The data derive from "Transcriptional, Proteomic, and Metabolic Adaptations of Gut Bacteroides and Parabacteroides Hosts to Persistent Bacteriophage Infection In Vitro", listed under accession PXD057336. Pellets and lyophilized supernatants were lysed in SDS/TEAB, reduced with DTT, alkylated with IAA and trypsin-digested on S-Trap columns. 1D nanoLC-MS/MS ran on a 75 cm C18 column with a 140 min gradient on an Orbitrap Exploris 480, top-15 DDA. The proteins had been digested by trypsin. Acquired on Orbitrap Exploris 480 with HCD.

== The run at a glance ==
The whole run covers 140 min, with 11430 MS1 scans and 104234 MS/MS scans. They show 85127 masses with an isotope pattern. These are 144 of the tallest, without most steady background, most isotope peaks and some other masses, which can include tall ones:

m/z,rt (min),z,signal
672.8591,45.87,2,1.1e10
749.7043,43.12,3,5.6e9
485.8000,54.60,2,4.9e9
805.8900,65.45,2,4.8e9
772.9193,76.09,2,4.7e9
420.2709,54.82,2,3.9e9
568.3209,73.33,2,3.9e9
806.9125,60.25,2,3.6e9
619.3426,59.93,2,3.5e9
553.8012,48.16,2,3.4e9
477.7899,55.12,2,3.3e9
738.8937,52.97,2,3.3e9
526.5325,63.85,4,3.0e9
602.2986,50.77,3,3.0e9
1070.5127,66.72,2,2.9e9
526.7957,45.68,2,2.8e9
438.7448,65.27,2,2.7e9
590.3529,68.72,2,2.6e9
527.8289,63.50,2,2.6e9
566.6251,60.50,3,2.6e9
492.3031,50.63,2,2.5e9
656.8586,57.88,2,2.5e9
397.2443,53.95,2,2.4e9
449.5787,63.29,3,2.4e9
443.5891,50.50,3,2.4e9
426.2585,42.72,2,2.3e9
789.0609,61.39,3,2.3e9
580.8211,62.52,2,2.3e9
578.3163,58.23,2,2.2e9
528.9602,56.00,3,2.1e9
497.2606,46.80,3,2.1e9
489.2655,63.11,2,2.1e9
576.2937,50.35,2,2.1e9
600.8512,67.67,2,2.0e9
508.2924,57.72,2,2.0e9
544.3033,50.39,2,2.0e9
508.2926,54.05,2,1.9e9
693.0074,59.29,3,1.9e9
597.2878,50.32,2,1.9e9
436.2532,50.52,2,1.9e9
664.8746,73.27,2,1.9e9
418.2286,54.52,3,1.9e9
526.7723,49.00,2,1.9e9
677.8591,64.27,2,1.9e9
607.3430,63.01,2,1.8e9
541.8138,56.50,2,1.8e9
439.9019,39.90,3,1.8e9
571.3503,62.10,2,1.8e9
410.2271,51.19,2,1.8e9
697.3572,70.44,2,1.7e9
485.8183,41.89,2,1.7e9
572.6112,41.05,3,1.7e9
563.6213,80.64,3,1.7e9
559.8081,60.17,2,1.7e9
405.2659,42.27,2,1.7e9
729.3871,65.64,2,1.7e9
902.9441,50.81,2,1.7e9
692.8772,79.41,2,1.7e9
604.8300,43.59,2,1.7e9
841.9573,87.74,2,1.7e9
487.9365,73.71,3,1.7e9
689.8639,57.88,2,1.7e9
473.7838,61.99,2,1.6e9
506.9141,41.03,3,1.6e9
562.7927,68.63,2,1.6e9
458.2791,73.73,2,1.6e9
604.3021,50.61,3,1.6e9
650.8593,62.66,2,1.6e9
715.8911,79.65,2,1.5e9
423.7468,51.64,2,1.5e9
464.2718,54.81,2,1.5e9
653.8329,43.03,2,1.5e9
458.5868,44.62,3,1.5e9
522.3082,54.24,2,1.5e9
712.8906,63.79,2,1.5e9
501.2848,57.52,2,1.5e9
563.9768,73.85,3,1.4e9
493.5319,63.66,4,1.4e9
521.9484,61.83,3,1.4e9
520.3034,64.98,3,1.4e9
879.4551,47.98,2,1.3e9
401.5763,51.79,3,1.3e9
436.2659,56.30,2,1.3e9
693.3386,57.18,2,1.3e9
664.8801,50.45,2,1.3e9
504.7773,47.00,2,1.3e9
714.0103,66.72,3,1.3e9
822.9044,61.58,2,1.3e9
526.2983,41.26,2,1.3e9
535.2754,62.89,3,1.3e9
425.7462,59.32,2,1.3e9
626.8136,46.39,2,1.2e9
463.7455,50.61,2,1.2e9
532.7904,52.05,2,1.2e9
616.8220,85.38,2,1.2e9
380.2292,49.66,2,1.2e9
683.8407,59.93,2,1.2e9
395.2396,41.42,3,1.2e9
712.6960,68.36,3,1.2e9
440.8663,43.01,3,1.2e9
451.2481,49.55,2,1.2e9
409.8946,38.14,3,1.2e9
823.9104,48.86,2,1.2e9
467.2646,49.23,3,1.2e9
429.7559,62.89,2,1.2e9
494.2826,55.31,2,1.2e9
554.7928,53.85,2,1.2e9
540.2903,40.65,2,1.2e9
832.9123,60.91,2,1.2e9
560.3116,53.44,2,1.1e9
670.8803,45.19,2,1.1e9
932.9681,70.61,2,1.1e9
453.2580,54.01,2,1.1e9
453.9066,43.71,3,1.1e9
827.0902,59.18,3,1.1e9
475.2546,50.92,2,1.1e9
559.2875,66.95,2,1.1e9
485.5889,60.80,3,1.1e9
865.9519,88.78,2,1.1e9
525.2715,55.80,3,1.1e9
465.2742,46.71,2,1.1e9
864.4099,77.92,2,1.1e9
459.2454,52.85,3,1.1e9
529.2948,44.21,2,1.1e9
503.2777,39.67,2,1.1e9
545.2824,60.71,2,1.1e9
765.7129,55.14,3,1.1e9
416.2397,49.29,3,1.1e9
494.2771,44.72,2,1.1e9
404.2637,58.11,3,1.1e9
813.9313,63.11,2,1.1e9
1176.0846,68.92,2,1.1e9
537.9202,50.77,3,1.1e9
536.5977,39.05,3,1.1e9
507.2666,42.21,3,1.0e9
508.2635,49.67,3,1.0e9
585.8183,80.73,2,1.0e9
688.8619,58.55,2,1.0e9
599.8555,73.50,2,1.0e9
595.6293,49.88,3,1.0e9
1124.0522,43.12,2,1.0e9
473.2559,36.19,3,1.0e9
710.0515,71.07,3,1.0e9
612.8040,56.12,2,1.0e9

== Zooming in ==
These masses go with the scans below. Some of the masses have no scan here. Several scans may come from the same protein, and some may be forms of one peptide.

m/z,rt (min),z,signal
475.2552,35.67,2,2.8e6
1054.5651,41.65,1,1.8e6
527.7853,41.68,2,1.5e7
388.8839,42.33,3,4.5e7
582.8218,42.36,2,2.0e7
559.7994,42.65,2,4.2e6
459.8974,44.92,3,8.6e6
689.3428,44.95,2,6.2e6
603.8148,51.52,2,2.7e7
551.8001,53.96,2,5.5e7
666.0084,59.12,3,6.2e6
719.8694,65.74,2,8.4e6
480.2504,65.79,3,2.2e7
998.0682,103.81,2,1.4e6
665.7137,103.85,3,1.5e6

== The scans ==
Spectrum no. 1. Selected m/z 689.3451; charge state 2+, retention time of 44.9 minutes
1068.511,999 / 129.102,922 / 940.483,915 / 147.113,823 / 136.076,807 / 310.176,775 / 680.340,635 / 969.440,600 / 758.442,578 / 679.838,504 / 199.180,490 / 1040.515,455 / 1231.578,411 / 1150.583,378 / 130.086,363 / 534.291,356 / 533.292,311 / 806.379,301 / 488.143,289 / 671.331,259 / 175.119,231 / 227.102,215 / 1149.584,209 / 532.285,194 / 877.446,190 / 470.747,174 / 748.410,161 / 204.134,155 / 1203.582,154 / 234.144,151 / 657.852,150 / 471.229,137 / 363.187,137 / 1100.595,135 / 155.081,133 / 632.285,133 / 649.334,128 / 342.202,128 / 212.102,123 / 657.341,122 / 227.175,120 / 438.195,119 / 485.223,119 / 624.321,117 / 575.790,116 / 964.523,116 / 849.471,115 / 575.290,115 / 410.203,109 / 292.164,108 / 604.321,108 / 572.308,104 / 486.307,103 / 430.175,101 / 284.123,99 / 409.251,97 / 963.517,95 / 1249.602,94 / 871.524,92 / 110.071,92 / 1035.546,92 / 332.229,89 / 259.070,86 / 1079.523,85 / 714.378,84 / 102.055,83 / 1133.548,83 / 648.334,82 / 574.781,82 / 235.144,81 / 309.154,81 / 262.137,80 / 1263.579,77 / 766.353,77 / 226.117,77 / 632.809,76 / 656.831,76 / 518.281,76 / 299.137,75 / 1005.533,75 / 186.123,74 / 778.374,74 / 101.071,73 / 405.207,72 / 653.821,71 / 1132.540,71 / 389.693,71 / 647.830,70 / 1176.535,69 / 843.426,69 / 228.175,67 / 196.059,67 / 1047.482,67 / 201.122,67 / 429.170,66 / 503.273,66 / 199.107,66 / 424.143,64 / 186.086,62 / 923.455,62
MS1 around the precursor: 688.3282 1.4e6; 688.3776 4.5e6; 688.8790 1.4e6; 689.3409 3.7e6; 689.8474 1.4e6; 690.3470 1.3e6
Annotated peaks:
- 147.113: y1 +K
- 310.176: y2 +Y
- 409.251: y3 +V
- 572.308: y4 +Y
- 1249.602: y10
- 653.821: y11²⁺ +G
- 806.379: b8
- 969.440: b9 +Y
- 485.223: b9²⁺
- 1068.511: b10 +V
- 1231.578: b11 +Y
- 129.102: y1-H2O
- 130.086: y1-NH3
- 292.164: y2-H2O
- 101.071: a2
- 1040.515: a10
- 1203.582: a11
- 680.340: prec-H2O²⁺
- 136.076: immonium Y
Best match: AGSGDRYVYVYK
ID confidence: 98%

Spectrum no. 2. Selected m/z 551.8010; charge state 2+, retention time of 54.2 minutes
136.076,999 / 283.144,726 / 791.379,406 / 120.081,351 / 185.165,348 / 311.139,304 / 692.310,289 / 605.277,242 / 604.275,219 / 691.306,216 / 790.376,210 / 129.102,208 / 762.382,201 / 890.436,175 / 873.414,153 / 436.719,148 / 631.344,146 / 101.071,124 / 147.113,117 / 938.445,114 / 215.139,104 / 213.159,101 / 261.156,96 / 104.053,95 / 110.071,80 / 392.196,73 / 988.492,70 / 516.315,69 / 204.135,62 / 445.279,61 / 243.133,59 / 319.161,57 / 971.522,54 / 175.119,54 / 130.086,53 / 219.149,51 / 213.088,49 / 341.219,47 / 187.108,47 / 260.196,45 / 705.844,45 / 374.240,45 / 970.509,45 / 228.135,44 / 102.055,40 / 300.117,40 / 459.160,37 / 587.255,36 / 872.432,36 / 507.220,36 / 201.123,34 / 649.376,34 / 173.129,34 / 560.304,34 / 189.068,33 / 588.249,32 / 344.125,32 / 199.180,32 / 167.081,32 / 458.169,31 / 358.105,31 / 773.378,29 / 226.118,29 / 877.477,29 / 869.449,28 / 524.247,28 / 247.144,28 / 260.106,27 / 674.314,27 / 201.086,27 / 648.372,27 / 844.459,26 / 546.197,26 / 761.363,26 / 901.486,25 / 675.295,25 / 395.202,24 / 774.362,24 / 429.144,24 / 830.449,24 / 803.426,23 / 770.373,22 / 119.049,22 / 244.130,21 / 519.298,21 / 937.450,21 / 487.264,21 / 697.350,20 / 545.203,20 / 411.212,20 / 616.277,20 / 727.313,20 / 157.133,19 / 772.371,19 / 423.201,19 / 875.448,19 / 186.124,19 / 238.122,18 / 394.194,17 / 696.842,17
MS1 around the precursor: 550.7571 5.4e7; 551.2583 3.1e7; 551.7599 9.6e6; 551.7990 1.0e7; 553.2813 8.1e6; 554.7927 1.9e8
Annotated peaks:
- 147.113: y1 +K
- 260.196: y2 +L
- 374.240: y3 +N
- 445.279: y4 +A
- 516.315: y5 +A
- 631.344: y6 +D
- 762.382: y7 +M
- 890.436: y8 +Q
- 213.159: b2 +LV
- 341.219: b3 +Q
- 129.102: y1-H2O
- 130.086: y1-NH3
- 872.432: y8-H2O
- 873.414: y8-NH3
- 436.719: y8-H2O²⁺
- 185.165: a2
- 101.071: immonium Q
- 104.053: immonium M
Best match: LVQMDAANLK
ID confidence: 99%
Probable second peptide in the scan: YFVSPDMNK, 2+, precursor 550.76. Ions: y2 261.156, b2 311.139, y3 392.196, y4 507.220, y5 604.275, y6 691.306, y7 790.376, y8 937.450

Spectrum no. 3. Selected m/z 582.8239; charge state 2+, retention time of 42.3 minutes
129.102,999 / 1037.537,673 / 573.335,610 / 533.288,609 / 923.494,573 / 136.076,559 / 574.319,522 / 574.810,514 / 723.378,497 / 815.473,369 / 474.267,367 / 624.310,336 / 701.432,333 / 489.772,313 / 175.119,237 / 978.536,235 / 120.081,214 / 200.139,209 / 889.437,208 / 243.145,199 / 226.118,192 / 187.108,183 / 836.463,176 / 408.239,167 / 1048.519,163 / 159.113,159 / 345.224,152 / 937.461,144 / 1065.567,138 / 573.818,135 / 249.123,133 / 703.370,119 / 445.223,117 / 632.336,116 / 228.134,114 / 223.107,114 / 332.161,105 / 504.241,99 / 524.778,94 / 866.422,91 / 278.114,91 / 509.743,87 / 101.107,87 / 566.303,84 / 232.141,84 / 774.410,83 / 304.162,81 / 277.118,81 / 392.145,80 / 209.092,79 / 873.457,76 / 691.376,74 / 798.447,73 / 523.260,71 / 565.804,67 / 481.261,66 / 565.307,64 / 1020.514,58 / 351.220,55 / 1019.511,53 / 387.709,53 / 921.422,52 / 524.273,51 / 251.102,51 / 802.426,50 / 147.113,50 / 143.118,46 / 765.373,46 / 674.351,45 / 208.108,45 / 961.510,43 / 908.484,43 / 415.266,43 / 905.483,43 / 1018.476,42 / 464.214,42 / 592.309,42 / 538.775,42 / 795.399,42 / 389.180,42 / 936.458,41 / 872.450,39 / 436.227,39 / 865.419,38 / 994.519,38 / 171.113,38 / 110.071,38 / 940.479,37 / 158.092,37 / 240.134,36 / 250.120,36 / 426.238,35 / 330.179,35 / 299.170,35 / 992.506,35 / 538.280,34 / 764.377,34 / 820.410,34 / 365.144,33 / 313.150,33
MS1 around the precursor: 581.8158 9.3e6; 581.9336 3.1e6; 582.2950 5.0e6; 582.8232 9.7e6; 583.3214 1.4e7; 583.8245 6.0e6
Annotated peaks:
- 175.119: y1 +R
- 232.141: y2 +G
- 345.224: y3 +L
- 474.267: y4 +E
- 573.335: y5 +V
- 701.432: y6 +K
- 351.220: y6²⁺
- 815.473: y7 +N
- 408.239: y7²⁺
- 978.536: y8 +Y
- 489.772: y8²⁺
- 1065.567: y9 +S
- 533.288: y9²⁺
- 187.108: b2 +VS
- 464.214: b4 +YN
- 592.309: b5 +K
- 691.376: b6 +V
- 158.092: y1-NH3
- 798.447: y7-NH3
- 961.510: y8-NH3
- 481.261: y8-NH3²⁺
- 524.778: y9-NH3²⁺
- 332.161: b3-H2O
- 674.351: b6-NH3
- 159.113: a2
- 573.818: prec-H2O²⁺
- 143.118: int LG-CO
- 171.113: int LG
- 223.107: int SY-CO
- 243.145: int NK
- 250.120: int YN-CO
- 251.102: int SY
- 278.114: int YN
- 365.144: int SYN
- 101.107: immonium K
- 136.076: immonium Y
Best match: VSYNKVELGR
ID confidence: 99%

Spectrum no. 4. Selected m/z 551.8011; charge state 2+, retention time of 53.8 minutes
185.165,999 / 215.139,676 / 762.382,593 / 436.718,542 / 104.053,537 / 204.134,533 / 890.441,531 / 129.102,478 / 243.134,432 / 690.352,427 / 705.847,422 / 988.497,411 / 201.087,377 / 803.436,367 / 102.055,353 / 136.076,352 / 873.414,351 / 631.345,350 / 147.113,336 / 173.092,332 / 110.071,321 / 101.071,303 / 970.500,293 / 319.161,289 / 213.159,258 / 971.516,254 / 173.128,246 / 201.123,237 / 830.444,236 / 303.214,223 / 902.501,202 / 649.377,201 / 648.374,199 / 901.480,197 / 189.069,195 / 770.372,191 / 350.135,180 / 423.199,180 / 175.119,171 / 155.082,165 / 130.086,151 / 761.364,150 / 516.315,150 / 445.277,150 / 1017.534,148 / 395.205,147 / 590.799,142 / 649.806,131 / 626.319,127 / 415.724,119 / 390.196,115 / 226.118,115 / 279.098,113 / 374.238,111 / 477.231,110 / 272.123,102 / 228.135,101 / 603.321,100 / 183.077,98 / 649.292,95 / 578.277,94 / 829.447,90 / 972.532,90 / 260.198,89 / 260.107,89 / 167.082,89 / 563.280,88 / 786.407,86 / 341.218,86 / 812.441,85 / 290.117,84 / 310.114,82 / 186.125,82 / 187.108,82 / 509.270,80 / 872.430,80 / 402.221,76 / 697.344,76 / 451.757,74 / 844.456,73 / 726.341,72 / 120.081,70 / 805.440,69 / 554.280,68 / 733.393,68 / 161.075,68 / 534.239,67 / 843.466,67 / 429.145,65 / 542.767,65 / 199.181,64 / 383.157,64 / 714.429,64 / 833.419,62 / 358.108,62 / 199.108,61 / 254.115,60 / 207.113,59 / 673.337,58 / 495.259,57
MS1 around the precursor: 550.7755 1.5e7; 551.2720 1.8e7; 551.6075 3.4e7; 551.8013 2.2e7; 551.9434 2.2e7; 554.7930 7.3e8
The same precursor as scan 2 and at about the same time. Recurring here: that scan's y1, y2, y3, y4, y5, y6, y7 and y8.
Annotated peaks:
- 147.113: y1 +K
- 260.198: y2 +L
- 374.238: y3 +N
- 445.277: y4 +A
- 516.315: y5 +A
- 631.345: y6 +D
- 762.382: y7 +M
- 890.441: y8 +Q
- 495.259: y9²⁺ +V
- 213.159: b2 +LV
- 341.218: b3 +Q
- 129.102: y1-H2O
- 130.086: y1-NH3
- 872.430: y8-H2O
- 873.414: y8-NH3
- 436.718: y8-H2O²⁺
- 185.165: a2
- 101.071: immonium Q
- 104.053: immonium M
Best match: LVQMDAANLK
ID confidence: 99%

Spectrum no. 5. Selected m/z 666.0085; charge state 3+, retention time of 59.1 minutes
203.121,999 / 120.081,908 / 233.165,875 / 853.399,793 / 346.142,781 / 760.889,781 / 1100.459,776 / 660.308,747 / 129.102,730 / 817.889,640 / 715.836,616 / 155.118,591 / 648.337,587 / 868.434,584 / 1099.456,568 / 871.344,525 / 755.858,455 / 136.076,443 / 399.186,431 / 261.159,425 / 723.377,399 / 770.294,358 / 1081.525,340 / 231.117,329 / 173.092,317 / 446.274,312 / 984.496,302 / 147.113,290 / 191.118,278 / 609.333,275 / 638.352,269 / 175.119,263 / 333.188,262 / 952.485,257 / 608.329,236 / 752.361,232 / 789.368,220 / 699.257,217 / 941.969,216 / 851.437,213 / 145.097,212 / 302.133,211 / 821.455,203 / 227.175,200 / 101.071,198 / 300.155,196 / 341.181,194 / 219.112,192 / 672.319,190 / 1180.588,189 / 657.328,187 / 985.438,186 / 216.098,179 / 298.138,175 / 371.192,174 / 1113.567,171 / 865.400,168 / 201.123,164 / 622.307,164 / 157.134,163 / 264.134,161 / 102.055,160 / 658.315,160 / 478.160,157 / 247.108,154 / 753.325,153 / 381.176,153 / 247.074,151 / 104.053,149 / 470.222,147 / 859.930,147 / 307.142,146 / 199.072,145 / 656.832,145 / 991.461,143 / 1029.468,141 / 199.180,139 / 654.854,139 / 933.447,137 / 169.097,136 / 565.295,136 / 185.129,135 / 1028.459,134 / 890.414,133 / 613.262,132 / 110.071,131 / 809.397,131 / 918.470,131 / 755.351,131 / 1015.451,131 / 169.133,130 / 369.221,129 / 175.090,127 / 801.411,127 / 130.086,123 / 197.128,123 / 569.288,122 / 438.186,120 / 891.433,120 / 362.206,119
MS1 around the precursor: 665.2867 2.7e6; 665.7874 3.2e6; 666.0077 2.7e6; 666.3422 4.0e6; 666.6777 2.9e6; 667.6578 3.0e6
Annotated peaks:
- 175.119: y1 +R
- 333.188: y3 +TG
- 446.274: y4 +I
- 609.333: y5 +Y
- 723.377: y6 +N
- 851.437: y7 +Q
- 952.485: y8 +T
- 1081.525: y9 +E
- 1180.588: y10 +V
- 654.854: y11²⁺ +K
- 760.889: y13²⁺ +PD
- 868.434: y15²⁺ +TN
- 941.969: y16²⁺ +F
- 261.159: b2 +IF
- 362.206: b3 +T
- 809.397: y14-NH3²⁺
- 859.930: y15-NH3²⁺
- 933.447: y16-NH3²⁺
- 233.165: a2
- 341.181: int PDK
- 101.071: immonium Q
- 102.055: immonium E
- 120.081: immonium F
- 136.076: immonium Y
Best match: IFTNPDKVETQNYITGR
ID confidence: 99%
Probable second peptide in the scan: VMDLTATC(+57.02)MC(+57.02)K, 2+, precursor 665.29. Ions: y1 147.113, b2 231.117, y2 307.142, b3 346.142, y3 438.186, y5 699.257, y6 770.294, y7 871.344, y9 1099.456

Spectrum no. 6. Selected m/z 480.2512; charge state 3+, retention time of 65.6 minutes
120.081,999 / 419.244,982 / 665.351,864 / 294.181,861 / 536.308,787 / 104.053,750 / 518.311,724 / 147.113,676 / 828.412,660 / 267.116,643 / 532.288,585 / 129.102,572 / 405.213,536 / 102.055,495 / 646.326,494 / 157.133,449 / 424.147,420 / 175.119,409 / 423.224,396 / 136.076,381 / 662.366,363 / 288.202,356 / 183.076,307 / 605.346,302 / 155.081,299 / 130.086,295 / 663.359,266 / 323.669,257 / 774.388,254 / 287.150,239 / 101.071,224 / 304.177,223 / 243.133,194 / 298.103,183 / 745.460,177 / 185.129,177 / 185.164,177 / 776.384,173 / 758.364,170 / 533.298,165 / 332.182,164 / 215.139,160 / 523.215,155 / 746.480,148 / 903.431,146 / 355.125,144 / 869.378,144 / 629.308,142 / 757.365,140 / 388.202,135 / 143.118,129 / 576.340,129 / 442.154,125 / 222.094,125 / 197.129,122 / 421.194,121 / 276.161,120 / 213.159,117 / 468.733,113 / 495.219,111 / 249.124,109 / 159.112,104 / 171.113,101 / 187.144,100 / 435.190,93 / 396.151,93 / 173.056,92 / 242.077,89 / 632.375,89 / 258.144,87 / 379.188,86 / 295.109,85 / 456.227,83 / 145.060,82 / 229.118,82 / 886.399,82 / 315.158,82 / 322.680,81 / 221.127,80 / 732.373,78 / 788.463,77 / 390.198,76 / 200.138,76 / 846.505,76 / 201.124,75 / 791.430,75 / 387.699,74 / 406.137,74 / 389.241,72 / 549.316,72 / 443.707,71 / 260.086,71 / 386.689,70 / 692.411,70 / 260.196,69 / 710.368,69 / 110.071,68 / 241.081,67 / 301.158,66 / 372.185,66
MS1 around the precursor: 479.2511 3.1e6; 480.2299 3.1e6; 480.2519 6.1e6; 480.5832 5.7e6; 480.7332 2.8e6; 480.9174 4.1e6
Annotated peaks:
- 147.113: y1 +K
- 294.181: y2 +F
- 423.224: y3 +E
- 536.308: y4 +I
- 665.351: y5 +E
- 304.177: b2 +FR
- 532.288: b4 +LD
- 646.326: b5 +N
- 323.669: b5²⁺
- 774.388: b6 +Q
- 387.699: b6²⁺
- 903.431: b7 +E
- 129.102: y1-H2O
- 130.086: y1-NH3
- 405.213: y3-H2O
- 776.384: y6-NH3
- 388.202: y6-H2O²⁺
- 287.150: b2-NH3
- 629.308: b5-NH3
- 315.158: b5-NH3²⁺
- 757.365: b6-NH3
- 379.188: b6-NH3²⁺
- 886.399: b7-NH3
- 443.707: b7-NH3²⁺
- 101.071: immonium Q
- 102.055: immonium E
- 120.081: immonium F
Best match: FRLDNQEIEFK
ID confidence: 99%

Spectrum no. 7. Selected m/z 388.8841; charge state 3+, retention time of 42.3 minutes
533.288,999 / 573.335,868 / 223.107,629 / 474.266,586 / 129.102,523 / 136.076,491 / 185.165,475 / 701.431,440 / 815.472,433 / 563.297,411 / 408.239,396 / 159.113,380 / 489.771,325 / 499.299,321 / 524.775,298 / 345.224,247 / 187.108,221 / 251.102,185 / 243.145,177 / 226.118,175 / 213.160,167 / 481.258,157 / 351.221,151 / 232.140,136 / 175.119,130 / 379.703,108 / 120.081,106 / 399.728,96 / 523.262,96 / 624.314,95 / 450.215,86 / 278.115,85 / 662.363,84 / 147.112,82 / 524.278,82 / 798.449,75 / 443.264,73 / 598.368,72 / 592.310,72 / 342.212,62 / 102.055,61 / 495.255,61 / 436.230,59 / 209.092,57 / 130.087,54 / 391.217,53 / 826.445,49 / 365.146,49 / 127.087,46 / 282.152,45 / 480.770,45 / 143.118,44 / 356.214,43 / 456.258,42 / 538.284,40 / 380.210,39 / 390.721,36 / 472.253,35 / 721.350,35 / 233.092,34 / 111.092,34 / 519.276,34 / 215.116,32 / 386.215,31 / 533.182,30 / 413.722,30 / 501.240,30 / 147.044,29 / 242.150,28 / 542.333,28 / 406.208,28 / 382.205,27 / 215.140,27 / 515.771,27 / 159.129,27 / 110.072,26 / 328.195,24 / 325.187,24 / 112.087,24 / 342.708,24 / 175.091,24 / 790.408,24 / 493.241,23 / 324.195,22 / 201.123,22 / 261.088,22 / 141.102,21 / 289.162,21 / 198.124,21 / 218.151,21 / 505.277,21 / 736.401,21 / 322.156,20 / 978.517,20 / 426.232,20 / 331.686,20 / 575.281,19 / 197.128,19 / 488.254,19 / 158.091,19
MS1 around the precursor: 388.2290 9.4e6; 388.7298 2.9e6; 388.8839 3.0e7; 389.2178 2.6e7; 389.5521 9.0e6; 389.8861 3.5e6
Same neutral mass as scan 3, in a different charge state and at about the same time. Recurring here: scan 3's y4, y5, y6, y6²⁺, y7, y7²⁺, y8²⁺ and y9²⁺.
Annotated peaks:
- 175.119: y1 +R
- 232.140: y2 +G
- 345.224: y3 +L
- 474.266: y4 +E
- 573.335: y5 +V
- 701.431: y6 +K
- 351.221: y6²⁺
- 815.472: y7 +N
- 408.239: y7²⁺
- 489.771: y8²⁺ +Y
- 533.288: y9²⁺ +S
- 187.108: b2 +VS
- 592.310: b5 +YNK
- 158.091: y1-NH3
- 215.116: y2-NH3
- 328.195: y3-NH3
- 456.258: y4-H2O
- 342.212: y6-H2O²⁺
- 342.708: y6-NH3²⁺
- 798.449: y7-NH3
- 399.728: y7-NH3²⁺
- 480.770: y8-H2O²⁺
- 481.258: y8-NH3²⁺
- 524.278: y9-H2O²⁺
- 524.775: y9-NH3²⁺
- 575.281: b5-NH3
- 159.113: a2
- 223.107: int SY-CO
- 233.092: int SY-H2O
- 243.145: int NK
- 251.102: int SY
- 278.115: int YN
- 365.146: int SYN
- 406.208: int YNK
- 493.241: int SYNK
- 505.277: int YNKV
- 102.055: immonium E
- 112.087: immonium R-NH3
- 136.076: immonium Y
Best match: VSYNKVELGR
ID confidence: 99%

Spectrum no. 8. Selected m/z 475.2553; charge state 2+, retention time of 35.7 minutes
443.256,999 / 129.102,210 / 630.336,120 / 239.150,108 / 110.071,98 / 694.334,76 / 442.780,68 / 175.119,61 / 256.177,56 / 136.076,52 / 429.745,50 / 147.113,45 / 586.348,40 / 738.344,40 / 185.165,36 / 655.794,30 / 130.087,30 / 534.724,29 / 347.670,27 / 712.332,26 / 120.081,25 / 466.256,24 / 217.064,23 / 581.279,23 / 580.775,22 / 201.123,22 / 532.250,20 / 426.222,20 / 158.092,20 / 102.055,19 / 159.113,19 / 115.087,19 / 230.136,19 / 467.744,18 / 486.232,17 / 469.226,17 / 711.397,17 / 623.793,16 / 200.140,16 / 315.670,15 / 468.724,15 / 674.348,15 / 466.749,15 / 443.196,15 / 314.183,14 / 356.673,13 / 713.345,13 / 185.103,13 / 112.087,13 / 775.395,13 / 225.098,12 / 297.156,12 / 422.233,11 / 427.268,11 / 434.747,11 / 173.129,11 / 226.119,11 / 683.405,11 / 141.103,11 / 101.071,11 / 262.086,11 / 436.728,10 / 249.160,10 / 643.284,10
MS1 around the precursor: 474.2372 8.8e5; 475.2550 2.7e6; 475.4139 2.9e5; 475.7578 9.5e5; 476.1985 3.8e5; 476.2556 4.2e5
Annotated peaks:
- 175.119: y1 +R
- 694.334: y6
- 347.670: y6²⁺
- 256.177: b2 +VR
- 775.395: b7
- 158.092: y1-NH3
- 630.336: y6-CH4SO
- 315.670: y6-CH4SO²⁺
- 239.150: b2-NH3
- 711.397: b7-CH4SO
- 443.256: prec-CH4SO²⁺
- 112.087: immonium R-NH3
- 120.081: immonium F
Best match: VRPGM(+15.99)FAR
ID confidence: 75%

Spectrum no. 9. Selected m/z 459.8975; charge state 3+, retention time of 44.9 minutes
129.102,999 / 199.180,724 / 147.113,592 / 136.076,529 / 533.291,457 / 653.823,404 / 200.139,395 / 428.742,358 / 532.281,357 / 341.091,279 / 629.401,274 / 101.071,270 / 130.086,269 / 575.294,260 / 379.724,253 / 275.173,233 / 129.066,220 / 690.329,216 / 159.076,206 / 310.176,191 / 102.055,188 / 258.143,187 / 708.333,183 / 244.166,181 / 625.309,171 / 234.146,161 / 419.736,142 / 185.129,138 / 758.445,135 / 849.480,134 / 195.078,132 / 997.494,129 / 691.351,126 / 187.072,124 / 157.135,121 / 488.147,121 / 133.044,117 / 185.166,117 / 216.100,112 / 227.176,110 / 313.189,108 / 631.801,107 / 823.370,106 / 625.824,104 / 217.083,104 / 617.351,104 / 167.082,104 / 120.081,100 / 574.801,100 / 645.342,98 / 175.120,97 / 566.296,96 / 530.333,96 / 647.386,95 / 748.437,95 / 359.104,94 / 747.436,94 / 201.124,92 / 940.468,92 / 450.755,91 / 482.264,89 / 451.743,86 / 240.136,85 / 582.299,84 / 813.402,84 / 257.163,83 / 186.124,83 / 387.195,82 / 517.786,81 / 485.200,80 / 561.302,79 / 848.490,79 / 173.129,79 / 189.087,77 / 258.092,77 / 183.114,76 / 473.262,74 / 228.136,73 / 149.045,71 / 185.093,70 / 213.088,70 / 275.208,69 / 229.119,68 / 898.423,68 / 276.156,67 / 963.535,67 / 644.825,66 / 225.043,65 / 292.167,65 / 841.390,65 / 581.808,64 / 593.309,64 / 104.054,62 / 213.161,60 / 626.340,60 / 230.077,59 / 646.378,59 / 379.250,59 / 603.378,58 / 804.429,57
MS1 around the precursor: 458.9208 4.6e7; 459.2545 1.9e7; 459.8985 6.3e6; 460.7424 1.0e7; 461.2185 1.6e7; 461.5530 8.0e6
The same neutral mass as scan 1, in a different charge state and at about the same time. Recurring here: scan 1's y1, y2 and y11²⁺.
Annotated peaks:
- 147.113: y1 +K
- 310.176: y2 +Y
- 625.309: y10²⁺
- 653.823: y11²⁺ +G
- 129.066: b2 +AG
- 216.100: b3 +S
- 129.102: y1-H2O
- 130.086: y1-NH3
- 292.167: y2-H2O
- 644.825: y11-H2O²⁺
- 101.071: a2
- 136.076: immonium Y
Best match: AGSGDRYVYVYK
ID confidence: 90%

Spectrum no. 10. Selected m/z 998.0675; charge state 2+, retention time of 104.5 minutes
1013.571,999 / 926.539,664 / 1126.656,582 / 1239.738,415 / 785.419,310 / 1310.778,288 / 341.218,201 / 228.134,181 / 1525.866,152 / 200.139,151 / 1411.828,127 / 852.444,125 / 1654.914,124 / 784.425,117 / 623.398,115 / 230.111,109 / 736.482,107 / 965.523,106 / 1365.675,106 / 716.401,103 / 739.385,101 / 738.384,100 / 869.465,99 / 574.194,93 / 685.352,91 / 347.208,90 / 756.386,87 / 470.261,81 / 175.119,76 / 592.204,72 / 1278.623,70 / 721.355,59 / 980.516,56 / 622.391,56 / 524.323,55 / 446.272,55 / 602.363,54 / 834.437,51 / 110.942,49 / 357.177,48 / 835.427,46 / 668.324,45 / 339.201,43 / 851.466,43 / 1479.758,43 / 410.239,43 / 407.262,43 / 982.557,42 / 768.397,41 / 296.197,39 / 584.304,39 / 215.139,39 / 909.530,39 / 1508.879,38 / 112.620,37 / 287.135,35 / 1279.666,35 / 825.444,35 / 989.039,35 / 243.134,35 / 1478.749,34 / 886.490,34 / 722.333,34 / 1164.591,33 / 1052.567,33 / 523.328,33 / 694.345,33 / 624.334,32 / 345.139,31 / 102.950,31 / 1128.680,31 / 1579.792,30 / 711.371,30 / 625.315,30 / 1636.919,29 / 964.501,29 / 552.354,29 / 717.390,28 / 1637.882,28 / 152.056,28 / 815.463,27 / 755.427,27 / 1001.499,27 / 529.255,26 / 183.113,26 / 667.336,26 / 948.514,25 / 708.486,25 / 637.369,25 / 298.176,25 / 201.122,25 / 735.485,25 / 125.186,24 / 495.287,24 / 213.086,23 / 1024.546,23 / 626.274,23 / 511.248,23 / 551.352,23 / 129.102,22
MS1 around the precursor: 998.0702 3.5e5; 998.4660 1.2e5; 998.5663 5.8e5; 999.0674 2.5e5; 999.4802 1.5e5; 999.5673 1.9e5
Annotated peaks:
- 175.119: y1 +R
- 347.208: y3 +TA
- 446.272: y4 +V
- 602.363: y6 +GV
- 716.401: y7 +N
- 926.539: y9 +PI
- 1013.571: y10 +S
- 1126.656: y11 +L
- 1239.738: y12 +L
- 1310.778: y13 +A
- 1411.828: y14 +T
- 1525.866: y15 +N
- 1654.914: y16 +E
- 228.134: b2 +NL
- 341.218: b3 +L
- 470.261: b4 +E
- 584.304: b5 +N
- 685.352: b6 +T
- 756.386: b7 +A
- 869.465: b8 +L
- 982.557: b9 +L
- 1637.882: y16-NH3
- 667.336: b6-H2O
- 668.324: b6-NH3
- 738.384: b7-H2O
- 851.466: b8-H2O
- 852.444: b8-NH3
- 965.523: b9-NH3
- 1052.567: b10-NH3
- 200.139: a2
- 183.113: int LS-H2O
- 201.122: int LS
- 215.139: int LE-CO
- 243.134: int LE
- 287.135: int NTA
- 298.176: int LSP
- 345.139: int ENT
- 357.177: int LEN
Best match: NLLENTALLSPINGVVTAR
ID confidence: 99%

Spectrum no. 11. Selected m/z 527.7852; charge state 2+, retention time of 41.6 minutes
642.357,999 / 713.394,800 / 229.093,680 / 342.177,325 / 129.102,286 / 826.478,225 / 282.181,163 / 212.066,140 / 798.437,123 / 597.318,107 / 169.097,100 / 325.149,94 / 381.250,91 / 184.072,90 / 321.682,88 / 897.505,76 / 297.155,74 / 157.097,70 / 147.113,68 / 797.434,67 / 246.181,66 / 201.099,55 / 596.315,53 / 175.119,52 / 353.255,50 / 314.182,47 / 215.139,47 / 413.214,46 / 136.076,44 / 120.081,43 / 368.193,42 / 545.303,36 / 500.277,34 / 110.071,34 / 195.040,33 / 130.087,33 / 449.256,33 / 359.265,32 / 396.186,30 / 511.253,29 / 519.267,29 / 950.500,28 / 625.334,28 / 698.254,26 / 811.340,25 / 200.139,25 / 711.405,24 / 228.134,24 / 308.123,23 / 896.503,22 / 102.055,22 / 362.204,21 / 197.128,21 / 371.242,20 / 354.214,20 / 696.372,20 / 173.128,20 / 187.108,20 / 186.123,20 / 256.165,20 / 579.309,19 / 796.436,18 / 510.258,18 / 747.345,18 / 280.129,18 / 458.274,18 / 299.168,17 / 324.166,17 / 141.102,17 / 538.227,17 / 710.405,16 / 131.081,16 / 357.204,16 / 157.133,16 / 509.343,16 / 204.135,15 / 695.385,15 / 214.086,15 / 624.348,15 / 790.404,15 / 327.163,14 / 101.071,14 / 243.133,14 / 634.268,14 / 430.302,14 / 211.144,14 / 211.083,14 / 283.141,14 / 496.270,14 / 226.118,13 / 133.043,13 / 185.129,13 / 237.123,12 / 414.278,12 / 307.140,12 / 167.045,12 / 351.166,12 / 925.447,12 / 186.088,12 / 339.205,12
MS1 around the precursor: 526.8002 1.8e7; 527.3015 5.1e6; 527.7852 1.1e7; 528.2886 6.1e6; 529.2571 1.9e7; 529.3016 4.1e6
Annotated peaks:
- 175.119: y1 +R
- 371.242: y3 +PV
- 458.274: y4 +S
- 545.303: y5 +S
- 642.357: y6 +P
- 321.682: y6²⁺
- 713.394: y7 +A
- 357.204: y7²⁺
- 826.478: y8 +I
- 229.093: b2 +NN
- 342.177: b3 +I
- 413.214: b4 +A
- 354.214: y3-NH3
- 624.348: y6-H2O
- 625.334: y6-NH3
- 695.385: y7-H2O
- 696.372: y7-NH3
- 211.083: b2-H2O
- 212.066: b2-NH3
- 324.166: b3-H2O
- 325.149: b3-NH3
- 396.186: b4-NH3
- 201.099: a2
- 314.182: a3
- 519.267: prec-NH3²⁺
- 141.102: int AP-CO
- 157.133: int IA-CO
- 169.097: int AP
- 185.129: int IA
- 197.128: int PV
- 200.139: int NI-CO
- 228.134: int NI
- 282.181: int IAP
Best match: NNIAPSSPVR
ID confidence: 99%
Probable second peptide in the scan: GVVSLPHGTGK, 2+, precursor 526.30. Ions: y1 147.113, b2 157.097, y2 204.135, b3 256.165, y4 362.204, y6 596.315, y8 796.436

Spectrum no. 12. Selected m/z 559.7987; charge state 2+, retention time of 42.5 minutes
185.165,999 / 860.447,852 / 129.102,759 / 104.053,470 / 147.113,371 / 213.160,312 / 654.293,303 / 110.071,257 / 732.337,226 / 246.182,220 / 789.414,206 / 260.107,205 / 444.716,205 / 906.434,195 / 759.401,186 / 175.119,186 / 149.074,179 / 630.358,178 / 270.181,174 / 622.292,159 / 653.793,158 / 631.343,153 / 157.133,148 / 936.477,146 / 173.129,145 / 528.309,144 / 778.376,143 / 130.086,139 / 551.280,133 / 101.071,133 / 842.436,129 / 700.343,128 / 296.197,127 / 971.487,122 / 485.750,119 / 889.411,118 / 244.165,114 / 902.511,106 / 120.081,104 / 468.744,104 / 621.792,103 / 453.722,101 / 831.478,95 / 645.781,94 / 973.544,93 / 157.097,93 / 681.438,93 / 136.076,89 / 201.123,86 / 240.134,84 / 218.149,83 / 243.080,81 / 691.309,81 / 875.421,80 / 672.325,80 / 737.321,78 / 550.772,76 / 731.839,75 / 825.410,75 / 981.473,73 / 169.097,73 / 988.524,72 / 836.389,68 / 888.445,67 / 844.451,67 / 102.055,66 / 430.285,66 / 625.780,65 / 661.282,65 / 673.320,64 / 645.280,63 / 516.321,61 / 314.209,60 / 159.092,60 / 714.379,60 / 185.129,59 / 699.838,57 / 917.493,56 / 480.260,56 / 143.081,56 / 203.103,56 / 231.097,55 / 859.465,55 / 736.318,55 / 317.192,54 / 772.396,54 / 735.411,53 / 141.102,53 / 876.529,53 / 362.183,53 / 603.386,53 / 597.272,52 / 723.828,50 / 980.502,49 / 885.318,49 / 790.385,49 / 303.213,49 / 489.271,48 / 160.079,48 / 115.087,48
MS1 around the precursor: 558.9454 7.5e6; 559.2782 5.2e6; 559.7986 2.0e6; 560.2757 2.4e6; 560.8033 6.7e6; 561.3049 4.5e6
Against scan 4, the neutral mass is about 16.00 Da heavier. The peaks in common include that scan's b2, y1 and y6. Moved by the same mass: that scan's y7 to 778.376, y8 to 906.434.
Annotated peaks:
- 147.113: y1 +K
- 631.343: y6
- 778.376: y7 +M(+15.99)
- 906.434: y8 +Q
- 453.722: y8²⁺
- 213.160: b2 +LV
- 129.102: y1-H2O
- 130.086: y1-NH3
- 714.379: y7-CH4SO
- 842.436: y8-CH4SO
- 889.411: y8-NH3
- 444.716: y8-H2O²⁺
- 185.165: a2
- 551.280: prec-NH3²⁺
- 101.071: immonium Q
- 104.053: immonium M
Best match: LVQM(+15.99)DAANLK
ID confidence: 99%

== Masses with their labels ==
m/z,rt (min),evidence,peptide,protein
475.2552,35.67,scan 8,VRPGM(+15.99)FAR (uncertain),"srpA, if the peptide is right"
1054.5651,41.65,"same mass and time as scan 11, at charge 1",NNIAPSSPVR,srpA
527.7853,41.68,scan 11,NNIAPSSPVR,srpA
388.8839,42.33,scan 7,VSYNKVELGR,srpA
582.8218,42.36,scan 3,VSYNKVELGR,srpA
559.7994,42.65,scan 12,LVQM(+15.99)DAANLK,srpA
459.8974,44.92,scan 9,AGSGDRYVYVYK,srpA
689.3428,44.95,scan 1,AGSGDRYVYVYK,srpA
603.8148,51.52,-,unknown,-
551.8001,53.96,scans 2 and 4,LVQMDAANLK,srpA
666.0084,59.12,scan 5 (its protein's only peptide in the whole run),IFTNPDKVETQNYITGR,Phosphate ABC transporter ATP-binding protein (A0A414KZE8) (rests on one peptide)
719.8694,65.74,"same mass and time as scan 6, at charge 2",FRLDNQEIEFK,srpA
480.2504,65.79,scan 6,FRLDNQEIEFK,srpA
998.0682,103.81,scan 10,NLLENTALLSPINGVVTAR,srpA
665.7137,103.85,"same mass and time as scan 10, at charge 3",NLLENTALLSPINGVVTAR,srpA

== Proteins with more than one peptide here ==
- Scans 1, 2, 3, 4, 6, 7, 9, 10, 11 and 12: 6 peptides of Solvent efflux pump periplasmic linker SrpA (srpA, A0A6N2REW7, Bacteroides intestinalis). These scans cover residues 64-73, 91-100, 104-114, 146-164, 279-290 and 294-303 of its 339 residues. Scan 8 may belong here too.